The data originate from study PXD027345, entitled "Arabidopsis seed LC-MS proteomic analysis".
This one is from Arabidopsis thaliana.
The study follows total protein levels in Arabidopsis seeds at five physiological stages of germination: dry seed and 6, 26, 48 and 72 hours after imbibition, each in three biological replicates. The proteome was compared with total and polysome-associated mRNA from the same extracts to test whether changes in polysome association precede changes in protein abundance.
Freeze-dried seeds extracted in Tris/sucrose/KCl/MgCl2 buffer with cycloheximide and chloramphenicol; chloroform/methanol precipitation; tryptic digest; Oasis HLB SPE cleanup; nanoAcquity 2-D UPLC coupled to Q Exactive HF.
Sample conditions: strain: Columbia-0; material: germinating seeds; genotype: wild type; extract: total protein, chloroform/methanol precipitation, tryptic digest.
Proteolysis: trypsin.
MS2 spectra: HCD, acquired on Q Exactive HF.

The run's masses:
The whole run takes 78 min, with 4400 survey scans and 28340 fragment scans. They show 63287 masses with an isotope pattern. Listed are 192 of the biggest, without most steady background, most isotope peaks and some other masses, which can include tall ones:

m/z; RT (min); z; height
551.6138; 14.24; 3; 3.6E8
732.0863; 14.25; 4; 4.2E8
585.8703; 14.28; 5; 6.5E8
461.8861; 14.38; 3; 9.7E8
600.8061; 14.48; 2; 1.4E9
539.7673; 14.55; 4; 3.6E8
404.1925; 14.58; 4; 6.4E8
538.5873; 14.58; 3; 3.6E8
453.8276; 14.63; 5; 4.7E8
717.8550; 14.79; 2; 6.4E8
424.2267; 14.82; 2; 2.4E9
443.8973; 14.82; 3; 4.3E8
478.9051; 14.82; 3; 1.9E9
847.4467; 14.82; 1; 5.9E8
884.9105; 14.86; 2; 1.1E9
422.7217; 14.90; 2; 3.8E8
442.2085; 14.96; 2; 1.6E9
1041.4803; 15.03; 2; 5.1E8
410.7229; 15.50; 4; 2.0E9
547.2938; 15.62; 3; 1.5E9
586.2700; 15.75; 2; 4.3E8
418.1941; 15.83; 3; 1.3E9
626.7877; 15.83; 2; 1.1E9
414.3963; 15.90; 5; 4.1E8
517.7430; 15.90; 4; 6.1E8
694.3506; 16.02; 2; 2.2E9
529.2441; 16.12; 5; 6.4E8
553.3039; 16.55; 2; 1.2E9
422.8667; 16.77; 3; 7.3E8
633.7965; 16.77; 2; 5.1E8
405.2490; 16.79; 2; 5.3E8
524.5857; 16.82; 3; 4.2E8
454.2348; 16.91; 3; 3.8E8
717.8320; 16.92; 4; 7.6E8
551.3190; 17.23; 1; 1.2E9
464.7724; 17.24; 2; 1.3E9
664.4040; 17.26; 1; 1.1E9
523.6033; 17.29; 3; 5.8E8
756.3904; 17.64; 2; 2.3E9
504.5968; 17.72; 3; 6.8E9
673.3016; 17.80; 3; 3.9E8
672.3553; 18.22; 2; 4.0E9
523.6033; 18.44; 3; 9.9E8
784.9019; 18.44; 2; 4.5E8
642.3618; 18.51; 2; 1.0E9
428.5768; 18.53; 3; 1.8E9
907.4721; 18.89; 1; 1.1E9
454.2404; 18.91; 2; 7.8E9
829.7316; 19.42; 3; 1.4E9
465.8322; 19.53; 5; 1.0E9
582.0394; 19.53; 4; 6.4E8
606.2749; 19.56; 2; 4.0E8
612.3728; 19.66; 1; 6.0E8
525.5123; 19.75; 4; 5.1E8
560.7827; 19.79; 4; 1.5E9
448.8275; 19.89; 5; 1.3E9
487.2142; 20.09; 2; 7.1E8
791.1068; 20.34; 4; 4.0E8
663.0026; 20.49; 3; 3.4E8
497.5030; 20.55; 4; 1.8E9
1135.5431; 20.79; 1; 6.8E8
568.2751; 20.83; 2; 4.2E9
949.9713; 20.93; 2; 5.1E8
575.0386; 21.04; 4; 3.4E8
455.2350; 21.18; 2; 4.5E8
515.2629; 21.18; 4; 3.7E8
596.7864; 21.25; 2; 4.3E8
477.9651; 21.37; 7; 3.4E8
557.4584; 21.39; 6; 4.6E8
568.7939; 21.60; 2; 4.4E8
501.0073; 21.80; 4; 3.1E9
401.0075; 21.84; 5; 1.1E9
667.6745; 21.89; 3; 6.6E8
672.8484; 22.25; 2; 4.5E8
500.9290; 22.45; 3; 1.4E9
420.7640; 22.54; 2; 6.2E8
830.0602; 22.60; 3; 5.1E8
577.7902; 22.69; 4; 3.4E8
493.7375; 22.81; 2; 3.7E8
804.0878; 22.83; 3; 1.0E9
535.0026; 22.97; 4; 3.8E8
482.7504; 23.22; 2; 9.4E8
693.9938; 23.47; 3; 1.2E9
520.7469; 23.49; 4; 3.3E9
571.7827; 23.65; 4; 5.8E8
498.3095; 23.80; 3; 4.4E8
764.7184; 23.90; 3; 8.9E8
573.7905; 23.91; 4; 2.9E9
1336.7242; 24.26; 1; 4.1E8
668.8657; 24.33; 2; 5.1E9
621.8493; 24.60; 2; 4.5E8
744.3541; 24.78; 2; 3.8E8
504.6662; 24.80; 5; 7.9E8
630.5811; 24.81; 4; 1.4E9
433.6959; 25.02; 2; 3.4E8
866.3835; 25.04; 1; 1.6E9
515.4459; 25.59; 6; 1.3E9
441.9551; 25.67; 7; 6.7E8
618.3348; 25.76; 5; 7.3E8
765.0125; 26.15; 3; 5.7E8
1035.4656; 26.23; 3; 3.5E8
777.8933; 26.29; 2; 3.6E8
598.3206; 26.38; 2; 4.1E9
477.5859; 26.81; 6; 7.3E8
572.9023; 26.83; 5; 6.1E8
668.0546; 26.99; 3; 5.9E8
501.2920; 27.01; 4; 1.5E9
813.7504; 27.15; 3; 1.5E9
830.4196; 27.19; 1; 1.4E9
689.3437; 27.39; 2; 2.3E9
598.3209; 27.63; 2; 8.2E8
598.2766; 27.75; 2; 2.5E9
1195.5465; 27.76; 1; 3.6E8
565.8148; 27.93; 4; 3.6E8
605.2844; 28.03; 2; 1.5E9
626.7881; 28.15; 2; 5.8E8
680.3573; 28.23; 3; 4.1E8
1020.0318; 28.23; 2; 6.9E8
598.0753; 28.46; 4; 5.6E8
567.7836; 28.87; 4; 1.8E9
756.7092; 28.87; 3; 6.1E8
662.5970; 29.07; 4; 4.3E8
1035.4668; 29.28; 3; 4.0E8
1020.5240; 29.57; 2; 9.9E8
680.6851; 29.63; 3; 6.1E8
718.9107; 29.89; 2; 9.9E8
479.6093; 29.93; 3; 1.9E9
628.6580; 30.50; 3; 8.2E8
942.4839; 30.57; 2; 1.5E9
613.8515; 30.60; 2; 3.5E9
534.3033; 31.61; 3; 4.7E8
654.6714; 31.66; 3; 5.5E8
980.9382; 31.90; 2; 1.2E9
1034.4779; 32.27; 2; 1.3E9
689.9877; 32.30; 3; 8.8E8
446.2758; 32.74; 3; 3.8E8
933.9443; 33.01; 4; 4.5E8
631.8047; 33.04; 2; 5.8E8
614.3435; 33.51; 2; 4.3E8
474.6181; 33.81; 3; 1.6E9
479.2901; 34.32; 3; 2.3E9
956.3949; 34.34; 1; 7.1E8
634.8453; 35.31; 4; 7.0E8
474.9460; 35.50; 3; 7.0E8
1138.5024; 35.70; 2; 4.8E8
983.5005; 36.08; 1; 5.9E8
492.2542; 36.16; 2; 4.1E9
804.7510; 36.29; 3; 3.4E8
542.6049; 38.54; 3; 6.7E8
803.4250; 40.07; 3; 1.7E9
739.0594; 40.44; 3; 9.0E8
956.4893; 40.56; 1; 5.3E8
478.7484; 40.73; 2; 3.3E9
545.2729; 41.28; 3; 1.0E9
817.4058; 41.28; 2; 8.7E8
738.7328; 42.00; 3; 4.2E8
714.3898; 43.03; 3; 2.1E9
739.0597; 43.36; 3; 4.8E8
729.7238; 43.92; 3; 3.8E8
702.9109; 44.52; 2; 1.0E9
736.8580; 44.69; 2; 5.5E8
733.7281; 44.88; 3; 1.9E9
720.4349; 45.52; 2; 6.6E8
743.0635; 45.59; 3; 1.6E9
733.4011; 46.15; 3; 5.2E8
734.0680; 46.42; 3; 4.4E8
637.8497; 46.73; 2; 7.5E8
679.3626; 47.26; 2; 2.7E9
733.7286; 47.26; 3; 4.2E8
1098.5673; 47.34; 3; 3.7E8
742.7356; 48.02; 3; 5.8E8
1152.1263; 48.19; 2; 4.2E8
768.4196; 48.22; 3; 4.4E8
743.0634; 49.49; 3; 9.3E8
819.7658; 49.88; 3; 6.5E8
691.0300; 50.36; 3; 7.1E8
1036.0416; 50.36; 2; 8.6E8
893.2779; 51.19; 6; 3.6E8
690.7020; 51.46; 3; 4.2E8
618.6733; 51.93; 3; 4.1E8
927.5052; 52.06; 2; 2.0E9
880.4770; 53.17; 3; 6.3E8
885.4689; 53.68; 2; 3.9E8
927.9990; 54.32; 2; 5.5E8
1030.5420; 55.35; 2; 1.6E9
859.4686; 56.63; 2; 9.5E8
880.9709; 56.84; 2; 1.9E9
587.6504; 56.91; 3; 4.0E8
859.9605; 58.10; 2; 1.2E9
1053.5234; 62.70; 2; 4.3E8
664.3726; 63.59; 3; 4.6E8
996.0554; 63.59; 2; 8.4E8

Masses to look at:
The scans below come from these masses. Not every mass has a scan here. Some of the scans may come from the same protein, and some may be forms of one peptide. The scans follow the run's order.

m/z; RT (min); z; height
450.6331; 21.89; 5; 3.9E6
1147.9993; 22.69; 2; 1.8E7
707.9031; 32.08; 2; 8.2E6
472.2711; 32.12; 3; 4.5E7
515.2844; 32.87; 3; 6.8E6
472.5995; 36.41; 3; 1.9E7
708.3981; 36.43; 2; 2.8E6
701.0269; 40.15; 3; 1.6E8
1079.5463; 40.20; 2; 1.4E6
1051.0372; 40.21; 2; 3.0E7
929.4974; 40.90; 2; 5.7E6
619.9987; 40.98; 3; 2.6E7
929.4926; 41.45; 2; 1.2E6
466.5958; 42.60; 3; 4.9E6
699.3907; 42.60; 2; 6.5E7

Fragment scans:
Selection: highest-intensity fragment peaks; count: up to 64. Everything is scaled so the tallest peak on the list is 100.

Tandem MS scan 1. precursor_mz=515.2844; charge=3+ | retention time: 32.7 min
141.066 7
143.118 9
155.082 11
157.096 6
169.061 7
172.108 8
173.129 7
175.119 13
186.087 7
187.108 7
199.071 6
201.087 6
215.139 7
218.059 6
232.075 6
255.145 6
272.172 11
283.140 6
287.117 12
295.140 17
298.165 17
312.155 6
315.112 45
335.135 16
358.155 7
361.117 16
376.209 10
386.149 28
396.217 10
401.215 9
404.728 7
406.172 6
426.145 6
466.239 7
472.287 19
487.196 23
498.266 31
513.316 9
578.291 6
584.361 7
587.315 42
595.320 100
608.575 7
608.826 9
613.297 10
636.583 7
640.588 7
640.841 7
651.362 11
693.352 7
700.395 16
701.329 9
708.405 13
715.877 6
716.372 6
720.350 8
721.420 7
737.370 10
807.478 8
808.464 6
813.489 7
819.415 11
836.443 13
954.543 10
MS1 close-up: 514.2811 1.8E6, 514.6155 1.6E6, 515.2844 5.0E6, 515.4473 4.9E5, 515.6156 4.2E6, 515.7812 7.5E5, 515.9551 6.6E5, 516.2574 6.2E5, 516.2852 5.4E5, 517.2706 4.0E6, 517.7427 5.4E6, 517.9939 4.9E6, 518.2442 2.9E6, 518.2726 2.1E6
Proposed peptide: ANGPLHFVIPPPRE
Est. probability: 0.99
From: 12S seed storage protein CRD (CRD, Q9ZWA9)
Identified fragments: 169.061 b2-17 | 186.087 b2 | 298.165 y5(2+) | 401.215 y3 | 498.266 y4 | 578.291 y5-17 | 595.320 y5 | 708.405 y6 | 720.350 b7-17 | 737.370 b7 | 807.478 y7 | 819.415 b8-17 | 836.443 b8 | 954.543 y8

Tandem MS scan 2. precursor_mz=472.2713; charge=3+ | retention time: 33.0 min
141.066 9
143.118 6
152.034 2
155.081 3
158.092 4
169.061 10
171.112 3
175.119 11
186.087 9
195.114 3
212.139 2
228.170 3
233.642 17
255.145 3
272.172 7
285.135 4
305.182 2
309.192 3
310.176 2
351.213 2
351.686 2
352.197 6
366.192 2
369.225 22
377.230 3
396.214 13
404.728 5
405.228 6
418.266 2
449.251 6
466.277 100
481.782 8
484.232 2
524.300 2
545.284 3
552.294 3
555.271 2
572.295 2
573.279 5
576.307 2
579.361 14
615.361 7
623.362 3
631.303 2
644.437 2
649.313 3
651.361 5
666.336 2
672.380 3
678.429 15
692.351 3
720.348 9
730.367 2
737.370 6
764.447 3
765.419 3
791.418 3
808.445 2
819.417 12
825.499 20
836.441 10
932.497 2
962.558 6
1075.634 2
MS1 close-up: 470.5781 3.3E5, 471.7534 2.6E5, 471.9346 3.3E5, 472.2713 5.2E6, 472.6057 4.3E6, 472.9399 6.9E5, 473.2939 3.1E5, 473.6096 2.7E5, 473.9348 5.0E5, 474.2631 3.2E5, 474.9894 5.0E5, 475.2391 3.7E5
Relative to scan 1, this peptide measures about 129.04 Da lighter. Shared peaks include that scan's b2, b7 and b8. Shifted by that mass, divided by the ion's charge: scan 1's y3 to 272.172 (y2 here), y4 to 369.225 (y3 here), y5 to 466.277 (y4 here), y5(2+) to 233.642 (y4(2+) here), y6 to 579.361 (y5 here).
Proposed peptide: ANGPLHFVIPPPR
Est. probability: 0.99
From: 12S seed storage protein CRD (CRD, Q9ZWA9)
Identified fragments: 155.081 int. GP | 158.092 a2 | 169.061 b2-17 | 175.119 y1 | 186.087 b2 | 195.114 int. PP | 233.642 y4(2+) | 255.145 y2-17 | 272.172 y2 | 285.135 int. HF | 351.213 y3-18 | 352.197 y3-17 | 369.225 y3 | 405.228 int. GPLH | 449.251 y4-17 | 466.277 y4 | 481.782 y8(2+) | 572.295 b6-18 | 573.279 b6-17 | 579.361 y5 | 615.361 y11(2+) | 672.380 y12(2+) | 678.429 y6 | 720.348 b7-17 | 737.370 b7 | 808.445 a8 | 819.417 b8-17 | 825.499 y7 | 836.441 b8 | 932.497 b9-17 | 962.558 y8 | 1075.634 y9

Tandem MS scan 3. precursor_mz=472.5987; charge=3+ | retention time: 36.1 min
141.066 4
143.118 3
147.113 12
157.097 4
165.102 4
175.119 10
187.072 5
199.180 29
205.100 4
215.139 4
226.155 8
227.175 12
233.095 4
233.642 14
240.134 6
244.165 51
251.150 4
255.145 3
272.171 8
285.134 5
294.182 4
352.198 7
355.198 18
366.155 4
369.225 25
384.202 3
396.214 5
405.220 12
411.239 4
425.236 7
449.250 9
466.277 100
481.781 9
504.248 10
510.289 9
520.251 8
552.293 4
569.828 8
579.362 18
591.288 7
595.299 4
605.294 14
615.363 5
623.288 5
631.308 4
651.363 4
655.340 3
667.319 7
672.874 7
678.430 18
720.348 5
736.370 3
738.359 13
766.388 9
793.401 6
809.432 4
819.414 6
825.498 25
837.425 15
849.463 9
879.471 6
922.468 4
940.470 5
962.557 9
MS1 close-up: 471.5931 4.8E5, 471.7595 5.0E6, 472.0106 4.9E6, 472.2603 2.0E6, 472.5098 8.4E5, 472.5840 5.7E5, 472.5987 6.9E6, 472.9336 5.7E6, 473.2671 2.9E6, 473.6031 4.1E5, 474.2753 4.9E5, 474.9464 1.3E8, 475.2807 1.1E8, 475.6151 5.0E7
Compared with scan 2, the neutral mass is about 0.98 Da heavier. Recurring here: scan 2's y4, y4(2+), y5, y6, y7, y8, y8(2+) and y11(2+). Shifted by that mass, divided by the ion's charge: scan 2's b2 to 187.072, b7 to 738.359, b8 to 837.425, y12(2+) to 672.874.
Proposed peptide: AN(deam)GPLHFVIPPPR
Est. probability: 0.99
From: 12S seed storage protein CRD (CRD, Q9ZWA9)
Identified fragments: 175.119 y1 | 187.072 b2 | 233.642 y4(2+) | 251.150 int. LH | 255.145 y2-17 | 272.171 y2 | 285.134 int. HF | 352.198 y3-17 | 369.225 y3 | 384.202 int. HFV | 449.250 y4-17 | 466.277 y4 | 481.781 y8(2+) | 579.362 y5 | 591.288 b6 | 615.363 y11(2+) | 672.874 y12(2+) | 678.430 y6 | 720.348 b7-18 | 738.359 b7 | 809.432 a8 | 819.414 b8-18 | 825.498 y7 | 837.425 b8 | 962.557 y8

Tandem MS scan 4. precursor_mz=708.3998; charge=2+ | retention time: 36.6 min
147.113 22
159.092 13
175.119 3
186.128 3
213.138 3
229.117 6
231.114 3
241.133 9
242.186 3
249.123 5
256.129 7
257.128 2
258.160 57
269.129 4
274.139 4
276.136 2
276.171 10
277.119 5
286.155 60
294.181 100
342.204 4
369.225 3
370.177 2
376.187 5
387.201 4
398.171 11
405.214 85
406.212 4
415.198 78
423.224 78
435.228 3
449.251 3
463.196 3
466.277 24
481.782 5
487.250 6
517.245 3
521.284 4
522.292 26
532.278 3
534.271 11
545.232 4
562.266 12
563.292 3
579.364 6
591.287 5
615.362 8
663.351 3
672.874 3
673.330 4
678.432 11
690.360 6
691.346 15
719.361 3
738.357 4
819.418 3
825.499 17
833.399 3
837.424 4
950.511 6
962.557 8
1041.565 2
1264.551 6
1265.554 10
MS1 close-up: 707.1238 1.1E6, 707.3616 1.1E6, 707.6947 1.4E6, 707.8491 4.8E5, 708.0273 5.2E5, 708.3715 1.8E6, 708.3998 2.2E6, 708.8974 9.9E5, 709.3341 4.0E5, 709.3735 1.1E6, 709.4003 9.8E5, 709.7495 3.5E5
Same neutral mass as scan 3, in a different charge state. Shared peaks include that scan's y4, y5, y6, y7, y8, y8(2+), y11(2+) and y12(2+).
Proposed peptide: AN(deam)GPLHFVIPPPR
Est. probability: 0.90
From: 12S seed storage protein CRD (CRD, Q9ZWA9)
Identified fragments: 175.119 y1 | 369.225 y3 | 449.251 y4-17 | 466.277 y4 | 481.782 y8(2+) | 563.292 a6 | 579.364 y5 | 591.287 b6 | 615.362 y11(2+) | 672.874 y12(2+) | 678.432 y6 | 738.357 b7 | 819.418 b8-18 | 825.499 y7 | 837.424 b8 | 950.511 b9 | 962.557 y8

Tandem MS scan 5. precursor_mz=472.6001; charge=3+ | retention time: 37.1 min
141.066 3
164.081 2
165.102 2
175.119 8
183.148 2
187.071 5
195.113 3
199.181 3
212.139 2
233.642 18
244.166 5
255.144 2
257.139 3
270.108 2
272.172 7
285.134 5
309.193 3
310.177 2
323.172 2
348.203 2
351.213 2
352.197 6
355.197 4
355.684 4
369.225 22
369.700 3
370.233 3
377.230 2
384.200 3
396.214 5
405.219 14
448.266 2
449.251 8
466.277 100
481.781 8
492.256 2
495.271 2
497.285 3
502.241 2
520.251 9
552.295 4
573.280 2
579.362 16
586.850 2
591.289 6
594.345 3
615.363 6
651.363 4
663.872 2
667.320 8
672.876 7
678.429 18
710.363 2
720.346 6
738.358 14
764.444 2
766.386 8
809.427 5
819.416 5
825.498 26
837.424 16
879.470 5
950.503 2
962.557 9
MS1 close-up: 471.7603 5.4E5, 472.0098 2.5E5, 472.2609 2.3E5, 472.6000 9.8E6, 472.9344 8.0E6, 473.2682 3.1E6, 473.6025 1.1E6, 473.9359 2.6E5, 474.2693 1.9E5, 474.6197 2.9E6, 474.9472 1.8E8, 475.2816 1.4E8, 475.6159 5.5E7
Same precursor as scan 3. Recurring here: that scan's y4(2+), y5, y6, y7, y8, y8(2+), y11(2+) and y12(2+).
Proposed peptide: AN(deam)GPLHFVIPPPR
Est. probability: 0.99
From: 12S seed storage protein CRD (CRD, Q9ZWA9)
Identified fragments: 175.119 y1 | 187.071 b2 | 195.113 int. PP | 233.642 y4(2+) | 255.144 y2-17 | 257.139 int. HF-28 | 270.108 int. N(deam)GP | 272.172 y2 | 285.134 int. HF | 348.203 int. PLH | 351.213 y3-18 | 352.197 y3-17 | 369.225 y3 | 384.200 int. HFV | 448.266 y4-18 | 449.251 y4-17 | 466.277 y4 | 481.781 y8(2+) | 495.271 int. PLHF | 497.285 int. LHFV | 573.280 b6-18 | 579.362 y5 | 586.850 y10(2+) | 591.289 b6 | 615.363 y11(2+) | 672.876 y12(2+) | 678.429 y6 | 710.363 a7 | 720.346 b7-18 | 738.358 b7 | 809.427 a8 | 819.416 b8-18 | 825.498 y7 | 837.424 b8 | 950.503 b9 | 962.557 y8

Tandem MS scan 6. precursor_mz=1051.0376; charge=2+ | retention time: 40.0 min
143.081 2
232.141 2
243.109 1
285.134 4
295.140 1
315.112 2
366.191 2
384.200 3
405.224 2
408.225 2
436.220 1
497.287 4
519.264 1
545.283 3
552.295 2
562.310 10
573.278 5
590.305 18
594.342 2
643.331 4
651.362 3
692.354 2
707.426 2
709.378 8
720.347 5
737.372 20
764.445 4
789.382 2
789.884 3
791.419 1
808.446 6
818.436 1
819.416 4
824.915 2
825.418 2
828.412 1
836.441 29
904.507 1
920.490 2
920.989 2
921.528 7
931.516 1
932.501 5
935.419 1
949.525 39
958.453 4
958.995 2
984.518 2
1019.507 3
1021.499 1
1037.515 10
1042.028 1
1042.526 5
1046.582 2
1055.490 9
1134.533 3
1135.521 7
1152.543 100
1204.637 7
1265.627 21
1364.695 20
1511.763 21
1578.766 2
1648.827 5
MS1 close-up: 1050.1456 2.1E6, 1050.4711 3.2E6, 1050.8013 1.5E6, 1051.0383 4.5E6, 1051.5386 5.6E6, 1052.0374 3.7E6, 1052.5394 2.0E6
Against scan 1, the neutral mass is about 557.23 Da heavier. The peaks in common include scan 1's b7 and b8. Moved by the same mass: scan 1's y4 to 1055.490 (y8 here), y5 to 1152.543 (y9 here), y6 to 1265.627 (y10 here), y7 to 1364.695 (y11 here), y8 to 1511.763 (y12 here).
Proposed peptide: ANGPLHFVIPPPREWQQD
Est. probability: 0.99
From: 12S seed storage protein CRD (CRD, Q9ZWA9)
Identified fragments: 243.109 b3 | 285.134 int. HF | 405.224 int. GPLH | 436.220 b5-17 | 497.287 int. LHFV | 562.310 a6 | 573.278 b6-17 | 590.305 b6 | 594.342 int. PLHFV | 707.426 int. PLHFVI | 709.378 a7 | 720.347 b7-17 | 737.372 b7 | 808.446 a8 | 818.436 b8-18 | 819.416 b8-17 | 824.915 y13(2+) | 825.418 y13(2+) iso1 | 836.441 b8 | 920.490 b16(2+) | 920.989 b16(2+) iso1 | 921.528 a9 | 931.516 b9-18 | 932.501 b9-17 | 949.525 b9 | 984.518 b17(2+) | 1042.028 p-18(2+) | 1042.526 p-17(2+) | 1046.582 b10 | 1055.490 y8 | 1134.533 y9-18 | 1135.521 y9-17 | 1152.543 y9 | 1265.627 y10 | 1364.695 y11 | 1511.763 y12 | 1648.827 y13

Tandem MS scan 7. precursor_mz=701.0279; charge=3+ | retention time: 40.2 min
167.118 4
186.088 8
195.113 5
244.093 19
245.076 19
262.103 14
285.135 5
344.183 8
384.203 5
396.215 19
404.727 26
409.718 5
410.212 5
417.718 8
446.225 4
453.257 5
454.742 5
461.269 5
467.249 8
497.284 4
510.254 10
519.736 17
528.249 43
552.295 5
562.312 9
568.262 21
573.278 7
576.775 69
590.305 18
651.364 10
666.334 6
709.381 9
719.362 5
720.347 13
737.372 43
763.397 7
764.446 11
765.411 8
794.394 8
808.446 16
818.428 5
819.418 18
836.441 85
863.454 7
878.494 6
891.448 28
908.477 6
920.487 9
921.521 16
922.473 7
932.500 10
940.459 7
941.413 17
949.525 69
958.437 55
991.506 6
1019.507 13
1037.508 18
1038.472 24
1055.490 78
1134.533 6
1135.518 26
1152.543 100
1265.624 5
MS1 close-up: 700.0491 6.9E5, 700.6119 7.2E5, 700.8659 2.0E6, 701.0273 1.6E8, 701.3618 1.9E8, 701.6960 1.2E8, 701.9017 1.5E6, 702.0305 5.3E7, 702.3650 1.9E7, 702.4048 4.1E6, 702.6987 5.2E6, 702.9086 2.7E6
The same neutral mass as scan 6, at another charge and at about the same time. Recurring here: scan 6's b6, b7, b8, b9, b16(2+), y8, y9 and y10.
Proposed peptide: ANGPLHFVIPPPREWQQD
Est. probability: 0.90
From: 12S seed storage protein CRD (CRD, Q9ZWA9)
Identified fragments: 167.118 int. PP-28 | 186.088 b2 | 195.113 int. PP | 244.093 y2-18 | 245.076 y2-17 | 262.103 y2 | 285.135 int. HF | 384.203 int. HFV | 409.718 b8-18(2+) | 410.212 b8-17(2+) | 497.284 int. LHFV | 519.736 y8-17(2+) | 528.249 y8(2+) | 562.312 a6 | 568.262 y9-17(2+) | 573.278 b6-17 | 576.775 y9(2+) | 590.305 b6 | 666.334 int. PPREW | 709.381 a7 | 719.362 b7-18 | 720.347 b7-17 | 737.372 b7 | 794.394 int. PPREWQ | 808.446 a8 | 818.428 b8-18 | 819.418 b8-17 | 836.441 b8 | 920.487 b16(2+) | 932.500 b9-17 | 941.413 y7-17 | 949.525 b9 | 958.437 y7 | 1038.472 y8-17 | 1055.490 y8 | 1134.533 y9-18 | 1135.518 y9-17 | 1152.543 y9 | 1265.624 y10

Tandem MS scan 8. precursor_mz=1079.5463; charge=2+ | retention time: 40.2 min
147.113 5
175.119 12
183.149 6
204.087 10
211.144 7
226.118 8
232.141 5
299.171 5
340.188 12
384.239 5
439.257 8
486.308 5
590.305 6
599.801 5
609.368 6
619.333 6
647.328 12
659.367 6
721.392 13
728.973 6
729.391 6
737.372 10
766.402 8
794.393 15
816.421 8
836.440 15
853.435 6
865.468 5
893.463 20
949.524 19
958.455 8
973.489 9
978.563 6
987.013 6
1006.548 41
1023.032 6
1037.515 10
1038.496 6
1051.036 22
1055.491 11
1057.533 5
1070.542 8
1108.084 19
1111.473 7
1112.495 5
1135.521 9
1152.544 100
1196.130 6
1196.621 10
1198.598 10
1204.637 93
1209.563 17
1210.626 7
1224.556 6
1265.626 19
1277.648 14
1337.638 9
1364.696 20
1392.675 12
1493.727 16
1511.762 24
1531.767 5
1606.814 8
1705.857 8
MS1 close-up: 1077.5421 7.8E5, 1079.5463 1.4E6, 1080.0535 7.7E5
Compared with scan 7, this peptide measures about 57.02 Da heavier. The peaks in common include scan 7's b6, b7, b8 and b9. Shifted by that mass: that scan's y9 to 1209.563 (y10 here).
Proposed peptide: ANGPLHFVIPPPREWQQDG
Est. probability: 0.90
From: 12S seed storage protein CRD (CRD, Q9ZWA9)
Identified fragments: 590.305 b6 | 737.372 b7 | 836.440 b8 | 949.524 b9 | 987.013 y17(2+) | 1070.542 p-18(2+) | 1209.563 y10 | 1705.857 y14

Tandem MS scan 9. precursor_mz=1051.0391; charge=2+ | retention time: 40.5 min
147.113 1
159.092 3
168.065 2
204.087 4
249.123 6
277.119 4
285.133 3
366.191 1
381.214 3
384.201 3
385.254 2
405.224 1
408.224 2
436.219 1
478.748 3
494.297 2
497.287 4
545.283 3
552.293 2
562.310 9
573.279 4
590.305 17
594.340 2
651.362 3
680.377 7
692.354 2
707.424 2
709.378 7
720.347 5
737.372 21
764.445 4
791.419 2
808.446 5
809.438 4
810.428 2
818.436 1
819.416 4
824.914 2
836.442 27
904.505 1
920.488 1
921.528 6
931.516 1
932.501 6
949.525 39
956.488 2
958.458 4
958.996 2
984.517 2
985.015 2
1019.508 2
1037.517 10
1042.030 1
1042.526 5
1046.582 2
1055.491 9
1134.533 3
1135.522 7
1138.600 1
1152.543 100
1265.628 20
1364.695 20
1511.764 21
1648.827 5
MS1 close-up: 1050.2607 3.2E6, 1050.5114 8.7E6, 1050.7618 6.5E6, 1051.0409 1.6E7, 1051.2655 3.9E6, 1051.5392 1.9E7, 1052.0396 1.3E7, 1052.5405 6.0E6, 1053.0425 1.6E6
Same neutral mass as scan 7, in a different charge state and at about the same time. Shared peaks include scan 7's b6, b7, b8, b9, b16(2+), y8, y9 and y10.
Proposed peptide: ANGPLHFVIPPPREWQQD
Est. probability: 0.90
From: 12S seed storage protein CRD (CRD, Q9ZWA9)
Identified fragments: 159.092 immonium W | 285.133 int. HF | 384.201 int. HFV | 405.224 int. GPLH | 436.219 b5-17 | 497.287 int. LHFV | 562.310 a6 | 573.279 b6-17 | 590.305 b6 | 594.340 int. PLHFV | 707.424 int. PLHFVI | 709.378 a7 | 720.347 b7-17 | 737.372 b7 | 808.446 a8 | 818.436 b8-18 | 819.416 b8-17 | 824.914 y13(2+) | 836.442 b8 | 920.488 b16(2+) | 921.528 a9 | 931.516 b9-18 | 932.501 b9-17 | 949.525 b9 | 984.517 b17(2+) | 985.015 b17(2+) iso1 | 1042.030 p-18(2+) | 1042.526 p-17(2+) | 1046.582 b10 | 1055.491 y8 | 1134.533 y9-18 | 1135.522 y9-17 | 1152.543 y9 | 1265.628 y10 | 1364.695 y11 | 1511.764 y12 | 1648.827 y13

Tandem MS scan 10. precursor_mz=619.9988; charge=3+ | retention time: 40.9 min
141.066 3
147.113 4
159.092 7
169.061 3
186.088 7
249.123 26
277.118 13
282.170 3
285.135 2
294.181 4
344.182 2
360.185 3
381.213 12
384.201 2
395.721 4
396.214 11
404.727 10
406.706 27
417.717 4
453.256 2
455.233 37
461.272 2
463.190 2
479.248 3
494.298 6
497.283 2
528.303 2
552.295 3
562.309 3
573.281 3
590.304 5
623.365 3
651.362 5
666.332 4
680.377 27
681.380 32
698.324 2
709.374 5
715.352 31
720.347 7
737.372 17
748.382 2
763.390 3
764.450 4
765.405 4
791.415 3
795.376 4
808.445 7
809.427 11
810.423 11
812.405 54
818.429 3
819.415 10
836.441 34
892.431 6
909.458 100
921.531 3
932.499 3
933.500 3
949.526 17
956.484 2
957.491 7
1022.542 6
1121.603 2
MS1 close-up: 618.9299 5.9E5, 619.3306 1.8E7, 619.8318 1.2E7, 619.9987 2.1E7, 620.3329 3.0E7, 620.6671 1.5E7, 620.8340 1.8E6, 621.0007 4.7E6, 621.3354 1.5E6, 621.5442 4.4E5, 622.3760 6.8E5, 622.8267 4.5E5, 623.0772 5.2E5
Compared with scan 6, this peptide measures about 243.09 Da lighter. Shared peaks include scan 6's b6, b7, b8 and b9. Moved by the same mass: that scan's y8 to 812.405 (y6 here), y9 to 909.458 (y7 here), y10 to 1022.542 (y8 here), y11 to 1121.603 (y9 here).
Proposed peptide: ANGPLHFVIPPPREWQ
Est. probability: 0.99
From: 12S seed storage protein CRD (CRD, Q9ZWA9)
Identified fragments: 159.092 immonium W | 169.061 b2-17 | 186.088 b2 | 285.135 int. HF | 360.185 b7-18(2+) | 384.201 int. HFV | 406.706 y6(2+) | 455.233 y7(2+) | 497.283 int. LHFV | 562.309 a6 | 573.281 b6-17 | 590.304 b6 | 666.332 int. PPREW | 698.324 y5-17 | 709.374 a7 | 715.352 y5 | 720.347 b7-17 | 737.372 b7 | 763.390 int. PPPREW | 795.376 y6-17 | 808.445 y13(2+) | 812.405 y6 | 818.429 b8-18 | 819.415 b8-17 | 836.441 b8 | 892.431 y7-17 | 909.458 y7 | 921.531 a9 | 932.499 b9-17 | 933.500 b9-17 iso1 | 949.526 b9 | 1022.542 y8 | 1121.603 y9

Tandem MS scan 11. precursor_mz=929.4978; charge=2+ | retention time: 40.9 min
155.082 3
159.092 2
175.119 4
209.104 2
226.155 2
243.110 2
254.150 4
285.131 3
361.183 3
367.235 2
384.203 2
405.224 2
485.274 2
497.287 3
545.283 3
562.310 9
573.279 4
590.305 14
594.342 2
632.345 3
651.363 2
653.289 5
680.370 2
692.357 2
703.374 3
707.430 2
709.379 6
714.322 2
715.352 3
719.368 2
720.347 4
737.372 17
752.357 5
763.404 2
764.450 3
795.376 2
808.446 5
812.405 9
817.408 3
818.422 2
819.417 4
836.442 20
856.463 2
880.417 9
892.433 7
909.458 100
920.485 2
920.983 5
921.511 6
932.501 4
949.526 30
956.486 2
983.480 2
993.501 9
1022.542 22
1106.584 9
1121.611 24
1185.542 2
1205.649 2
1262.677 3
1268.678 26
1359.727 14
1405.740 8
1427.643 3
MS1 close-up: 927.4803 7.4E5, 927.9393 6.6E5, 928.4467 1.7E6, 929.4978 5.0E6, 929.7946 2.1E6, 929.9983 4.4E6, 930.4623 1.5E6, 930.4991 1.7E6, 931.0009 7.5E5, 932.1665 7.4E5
Same neutral mass as scan 10, in a different charge state and at about the same time. The peaks in common include scan 10's b8, b9, y5, y6, y7, y8, y9 and y13(2+).
Proposed peptide: ANGPLHFVIPPPREWQ
Est. probability: 0.99
From: 12S seed storage protein CRD (CRD, Q9ZWA9)
Identified fragments: 155.082 int. GP | 159.092 immonium W | 243.110 b3 | 384.203 int. HFV | 405.224 int. GPLH | 497.287 int. LHFV | 562.310 a6 | 573.279 b6-17 | 590.305 b6 | 594.342 int. PLHFV | 703.374 y11(2+) | 709.379 a7 | 715.352 y5 | 719.368 b7-18 | 720.347 b7-17 | 737.372 b7 | 795.376 y6-17 | 808.446 y13(2+) | 812.405 y6 | 819.417 b8-17 | 836.442 b8 | 856.463 b15(2+) | 892.433 y7-17 | 909.458 y7 | 920.485 p-18(2+) | 920.983 p-17(2+) | 932.501 b9-17 | 949.526 b9 | 1022.542 y8 | 1121.611 y9 | 1268.678 y10 | 1405.740 y11

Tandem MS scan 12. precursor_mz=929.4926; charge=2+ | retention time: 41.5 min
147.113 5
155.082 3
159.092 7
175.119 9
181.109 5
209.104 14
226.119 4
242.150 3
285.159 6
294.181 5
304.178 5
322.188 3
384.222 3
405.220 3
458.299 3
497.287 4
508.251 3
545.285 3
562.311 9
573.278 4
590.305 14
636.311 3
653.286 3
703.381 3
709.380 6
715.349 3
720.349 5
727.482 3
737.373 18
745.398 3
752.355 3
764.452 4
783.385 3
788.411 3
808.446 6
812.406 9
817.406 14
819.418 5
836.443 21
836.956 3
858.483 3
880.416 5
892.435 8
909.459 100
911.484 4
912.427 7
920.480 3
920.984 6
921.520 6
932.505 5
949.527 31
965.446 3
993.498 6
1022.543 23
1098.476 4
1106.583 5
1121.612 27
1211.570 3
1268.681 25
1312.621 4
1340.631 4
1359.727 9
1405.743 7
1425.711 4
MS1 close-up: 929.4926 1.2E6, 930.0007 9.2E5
Same neutral mass as scan 10, in a different charge state. The peaks in common include scan 10's b8, b9, y5, y6, y7, y8, y9 and y13(2+).
Proposed peptide: ANGPLHFVIPPPREWQ
Est. probability: 0.99
From: 12S seed storage protein CRD (CRD, Q9ZWA9)
Identified fragments: 155.082 int. GP | 159.092 immonium W | 497.287 int. LHFV | 562.311 a6 | 573.278 b6-17 | 590.305 b6 | 709.380 a7 | 715.349 y5 | 720.349 b7-17 | 737.373 b7 | 808.446 y13(2+) | 812.406 y6 | 819.418 b8-17 | 836.443 b8 | 836.956 y14(2+) | 892.435 y7-17 | 909.459 y7 | 920.480 p-18(2+) | 920.984 p-17(2+) | 932.505 b9-17 | 949.527 b9 | 1022.543 y8 | 1121.612 y9 | 1268.681 y10 | 1405.743 y11

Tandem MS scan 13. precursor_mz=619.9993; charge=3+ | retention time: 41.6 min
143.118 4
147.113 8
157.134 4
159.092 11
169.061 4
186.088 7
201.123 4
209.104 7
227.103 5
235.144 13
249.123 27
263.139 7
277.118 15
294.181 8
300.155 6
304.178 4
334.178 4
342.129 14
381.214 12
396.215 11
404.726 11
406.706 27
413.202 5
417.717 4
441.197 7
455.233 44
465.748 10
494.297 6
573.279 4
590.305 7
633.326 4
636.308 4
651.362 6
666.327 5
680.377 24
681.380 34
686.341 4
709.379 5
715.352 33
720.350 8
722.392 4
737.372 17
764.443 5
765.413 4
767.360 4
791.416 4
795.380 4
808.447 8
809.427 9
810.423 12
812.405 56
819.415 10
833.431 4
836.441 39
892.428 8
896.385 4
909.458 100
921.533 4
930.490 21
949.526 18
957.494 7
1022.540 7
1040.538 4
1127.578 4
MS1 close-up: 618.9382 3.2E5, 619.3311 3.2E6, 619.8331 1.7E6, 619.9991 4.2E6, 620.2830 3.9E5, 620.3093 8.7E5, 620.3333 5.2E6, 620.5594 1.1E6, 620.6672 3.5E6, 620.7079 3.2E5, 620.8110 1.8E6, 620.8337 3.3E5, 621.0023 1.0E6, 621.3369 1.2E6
The same precursor as scan 10. Recurring here: that scan's b9, y5, y6, y6(2+), y7, y7(2+), y8 and y13(2+).
Proposed peptide: ANGPLHFVIPPPREWQ
Est. probability: 0.99
From: 12S seed storage protein CRD (CRD, Q9ZWA9)
Identified fragments: 159.092 immonium W | 169.061 b2-17 | 186.088 b2 | 406.706 y6(2+) | 455.233 y7(2+) | 573.279 b6-17 | 590.305 b6 | 709.379 a7 | 715.352 y5 | 720.350 b7-17 | 737.372 b7 | 795.380 y6-17 | 808.447 y13(2+) | 812.405 y6 | 819.415 b8-17 | 836.441 b8 | 892.428 y7-17 | 909.458 y7 | 921.533 a9 | 949.526 b9 | 1022.540 y8

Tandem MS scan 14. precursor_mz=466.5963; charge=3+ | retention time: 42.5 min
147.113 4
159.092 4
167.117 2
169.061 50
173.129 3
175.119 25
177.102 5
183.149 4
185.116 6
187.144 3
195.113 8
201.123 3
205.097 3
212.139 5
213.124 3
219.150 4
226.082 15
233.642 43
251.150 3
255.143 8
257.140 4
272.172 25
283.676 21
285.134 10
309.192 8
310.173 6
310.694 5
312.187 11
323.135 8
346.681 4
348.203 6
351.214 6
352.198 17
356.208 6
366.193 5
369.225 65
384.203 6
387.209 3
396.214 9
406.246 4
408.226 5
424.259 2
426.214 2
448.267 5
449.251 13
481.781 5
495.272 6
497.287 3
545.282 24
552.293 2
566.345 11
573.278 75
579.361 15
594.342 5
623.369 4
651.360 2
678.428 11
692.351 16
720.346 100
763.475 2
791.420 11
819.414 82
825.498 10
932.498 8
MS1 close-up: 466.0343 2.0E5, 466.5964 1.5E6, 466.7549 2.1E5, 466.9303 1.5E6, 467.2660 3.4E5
Compared with scan 2, the neutral mass is about 17.03 Da lighter. Shared peaks include scan 2's y1, y2, y3, y4(2+), y5, y6, y7 and y8(2+). Moved by the same mass: that scan's b2 to 169.061, b7 to 720.346, b8 to 819.414.
Proposed peptide: AN(-nh3)GPLHFVIPPPR
Est. probability: 0.70
From: 12S seed storage protein CRD (CRD, Q9ZWA9), if the peptide is right
Identified fragments: 167.117 int. PP-28 | 169.061 b2 | 175.119 y1 | 185.116 y3(2+) | 195.113 int. PP | 226.082 b3 | 233.642 y4(2+) | 251.150 int. LH | 255.143 y2-17 | 257.140 int. HF-28 | 272.172 y2 | 285.134 int. HF | 323.135 b4 | 348.203 int. PLH | 351.214 y3-18 | 352.198 y3-17 | 369.225 y3 | 384.203 int. HFV | 448.267 y4-18 | 449.251 y4-17 | 481.781 y8(2+) | 495.272 int. PLHF | 497.287 int. LHFV | 545.282 a6 | 573.278 b6 | 579.361 y5 | 594.342 int. PLHFV | 678.428 y6 | 692.351 a7 | 720.346 b7 | 791.420 a8 | 819.414 b8 | 825.498 y7 | 932.498 b9

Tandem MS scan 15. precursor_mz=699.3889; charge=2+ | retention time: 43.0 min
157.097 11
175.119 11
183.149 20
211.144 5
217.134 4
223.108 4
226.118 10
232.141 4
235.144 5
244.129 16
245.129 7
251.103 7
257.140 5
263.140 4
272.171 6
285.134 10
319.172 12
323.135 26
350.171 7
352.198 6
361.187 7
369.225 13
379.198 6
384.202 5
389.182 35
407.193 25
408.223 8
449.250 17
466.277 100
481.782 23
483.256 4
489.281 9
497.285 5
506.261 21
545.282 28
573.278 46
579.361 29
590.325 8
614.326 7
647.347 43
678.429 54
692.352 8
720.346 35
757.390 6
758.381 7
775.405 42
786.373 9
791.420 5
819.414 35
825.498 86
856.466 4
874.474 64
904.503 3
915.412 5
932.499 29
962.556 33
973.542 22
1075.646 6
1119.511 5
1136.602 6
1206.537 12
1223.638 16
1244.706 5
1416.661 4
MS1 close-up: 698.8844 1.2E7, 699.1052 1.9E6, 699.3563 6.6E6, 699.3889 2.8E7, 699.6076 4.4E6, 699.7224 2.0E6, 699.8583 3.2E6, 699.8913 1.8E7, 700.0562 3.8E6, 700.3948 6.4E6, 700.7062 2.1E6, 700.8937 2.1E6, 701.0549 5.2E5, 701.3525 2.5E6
Against scan 2, the neutral mass is about 17.03 Da lighter. Recurring here: that scan's y3, y4, y5, y6, y7, y8, y8(2+) and y9. Shifted by that mass: scan 2's b7 to 720.346, b8 to 819.414.
Proposed peptide: AN(-nh3)GPLHFVIPPPR
Est. probability: 0.70
From: 12S seed storage protein CRD (CRD, Q9ZWA9), if the peptide is right
Identified fragments: 175.119 y1 | 183.149 int. PL-28 | 211.144 int. PL | 257.140 int. HF-28 | 272.171 y2 | 285.134 int. HF | 323.135 b4 | 352.198 y3-17 | 369.225 y3 | 384.202 int. HFV | 449.250 y4-17 | 466.277 y4 | 481.782 y8(2+) | 497.285 int. LHFV | 545.282 a6 | 573.278 b6 | 579.361 y5 | 678.429 y6 | 692.352 a7 | 720.346 b7 | 791.420 a8 | 819.414 b8 | 825.498 y7 | 904.503 a9 | 932.499 b9 | 962.556 y8 | 1075.646 y9

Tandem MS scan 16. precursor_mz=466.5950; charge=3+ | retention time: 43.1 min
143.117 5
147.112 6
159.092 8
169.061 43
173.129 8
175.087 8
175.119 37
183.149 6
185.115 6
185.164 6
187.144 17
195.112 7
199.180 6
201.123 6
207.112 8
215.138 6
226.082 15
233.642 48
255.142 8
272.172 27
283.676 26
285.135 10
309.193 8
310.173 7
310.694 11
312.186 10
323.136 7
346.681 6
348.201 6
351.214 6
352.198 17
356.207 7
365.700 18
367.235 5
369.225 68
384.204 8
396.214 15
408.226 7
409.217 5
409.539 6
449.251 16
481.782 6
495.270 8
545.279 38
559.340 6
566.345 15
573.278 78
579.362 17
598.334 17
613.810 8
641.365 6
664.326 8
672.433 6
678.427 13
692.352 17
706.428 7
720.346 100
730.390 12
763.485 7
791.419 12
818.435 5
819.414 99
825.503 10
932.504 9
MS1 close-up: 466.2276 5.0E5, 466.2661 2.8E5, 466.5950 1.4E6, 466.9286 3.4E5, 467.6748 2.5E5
Relative to scan 2, the neutral mass is about 17.03 Da lighter. Shared peaks include that scan's y1, y2, y3, y4(2+), y5, y6, y7 and y8(2+). Shifted by that mass: scan 2's b2 to 169.061, b7 to 720.346, b8 to 819.414.
Proposed peptide: AN(-nh3)GPLHFVIPPPR
Est. probability: 0.70
From: 12S seed storage protein CRD (CRD, Q9ZWA9), if the peptide is right
Identified fragments: 169.061 b2 | 175.119 y1 | 185.115 y3(2+) | 195.112 int. PP | 226.082 b3 | 233.642 y4(2+) | 255.142 y2-17 | 272.172 y2 | 285.135 int. HF | 323.136 b4 | 348.201 int. PLH | 351.214 y3-18 | 352.198 y3-17 | 369.225 y3 | 384.204 int. HFV | 449.251 y4-17 | 481.782 y8(2+) | 495.270 int. PLHF | 545.279 a6 | 573.278 b6 | 579.362 y5 | 678.427 y6 | 692.352 a7 | 720.346 b7 | 791.419 a8 | 819.414 b8 | 825.503 y7 | 932.504 b9

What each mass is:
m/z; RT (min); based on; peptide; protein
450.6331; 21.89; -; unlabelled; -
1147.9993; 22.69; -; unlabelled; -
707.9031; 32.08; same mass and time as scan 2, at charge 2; ANGPLHFVIPPPR; CRD
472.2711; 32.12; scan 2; ANGPLHFVIPPPR; CRD
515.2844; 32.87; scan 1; ANGPLHFVIPPPRE; CRD
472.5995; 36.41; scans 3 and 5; AN(deam)GPLHFVIPPPR; CRD
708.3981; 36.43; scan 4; AN(deam)GPLHFVIPPPR; CRD
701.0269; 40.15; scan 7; ANGPLHFVIPPPREWQQD; CRD
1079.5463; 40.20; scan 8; ANGPLHFVIPPPREWQQDG; CRD
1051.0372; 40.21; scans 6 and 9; ANGPLHFVIPPPREWQQD; CRD
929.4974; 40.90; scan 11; ANGPLHFVIPPPREWQ; CRD
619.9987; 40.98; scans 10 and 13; ANGPLHFVIPPPREWQ; CRD
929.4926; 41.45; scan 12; ANGPLHFVIPPPREWQ; CRD
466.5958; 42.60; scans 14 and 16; AN(-nh3)GPLHFVIPPPR (uncertain); CRD, if the peptide is right
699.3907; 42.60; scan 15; AN(-nh3)GPLHFVIPPPR (uncertain); CRD, if the peptide is right

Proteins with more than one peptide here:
- Scans 1, 2, 3, 4, 5, 6, 7, 8, 9, 10, 11, 12 and 13: 5 peptides of 12S seed storage protein CRD (CRD, Q9ZWA9). These scans cover residues 249-267 of its 451 residues. Scans 14, 15 and 16 may belong here too.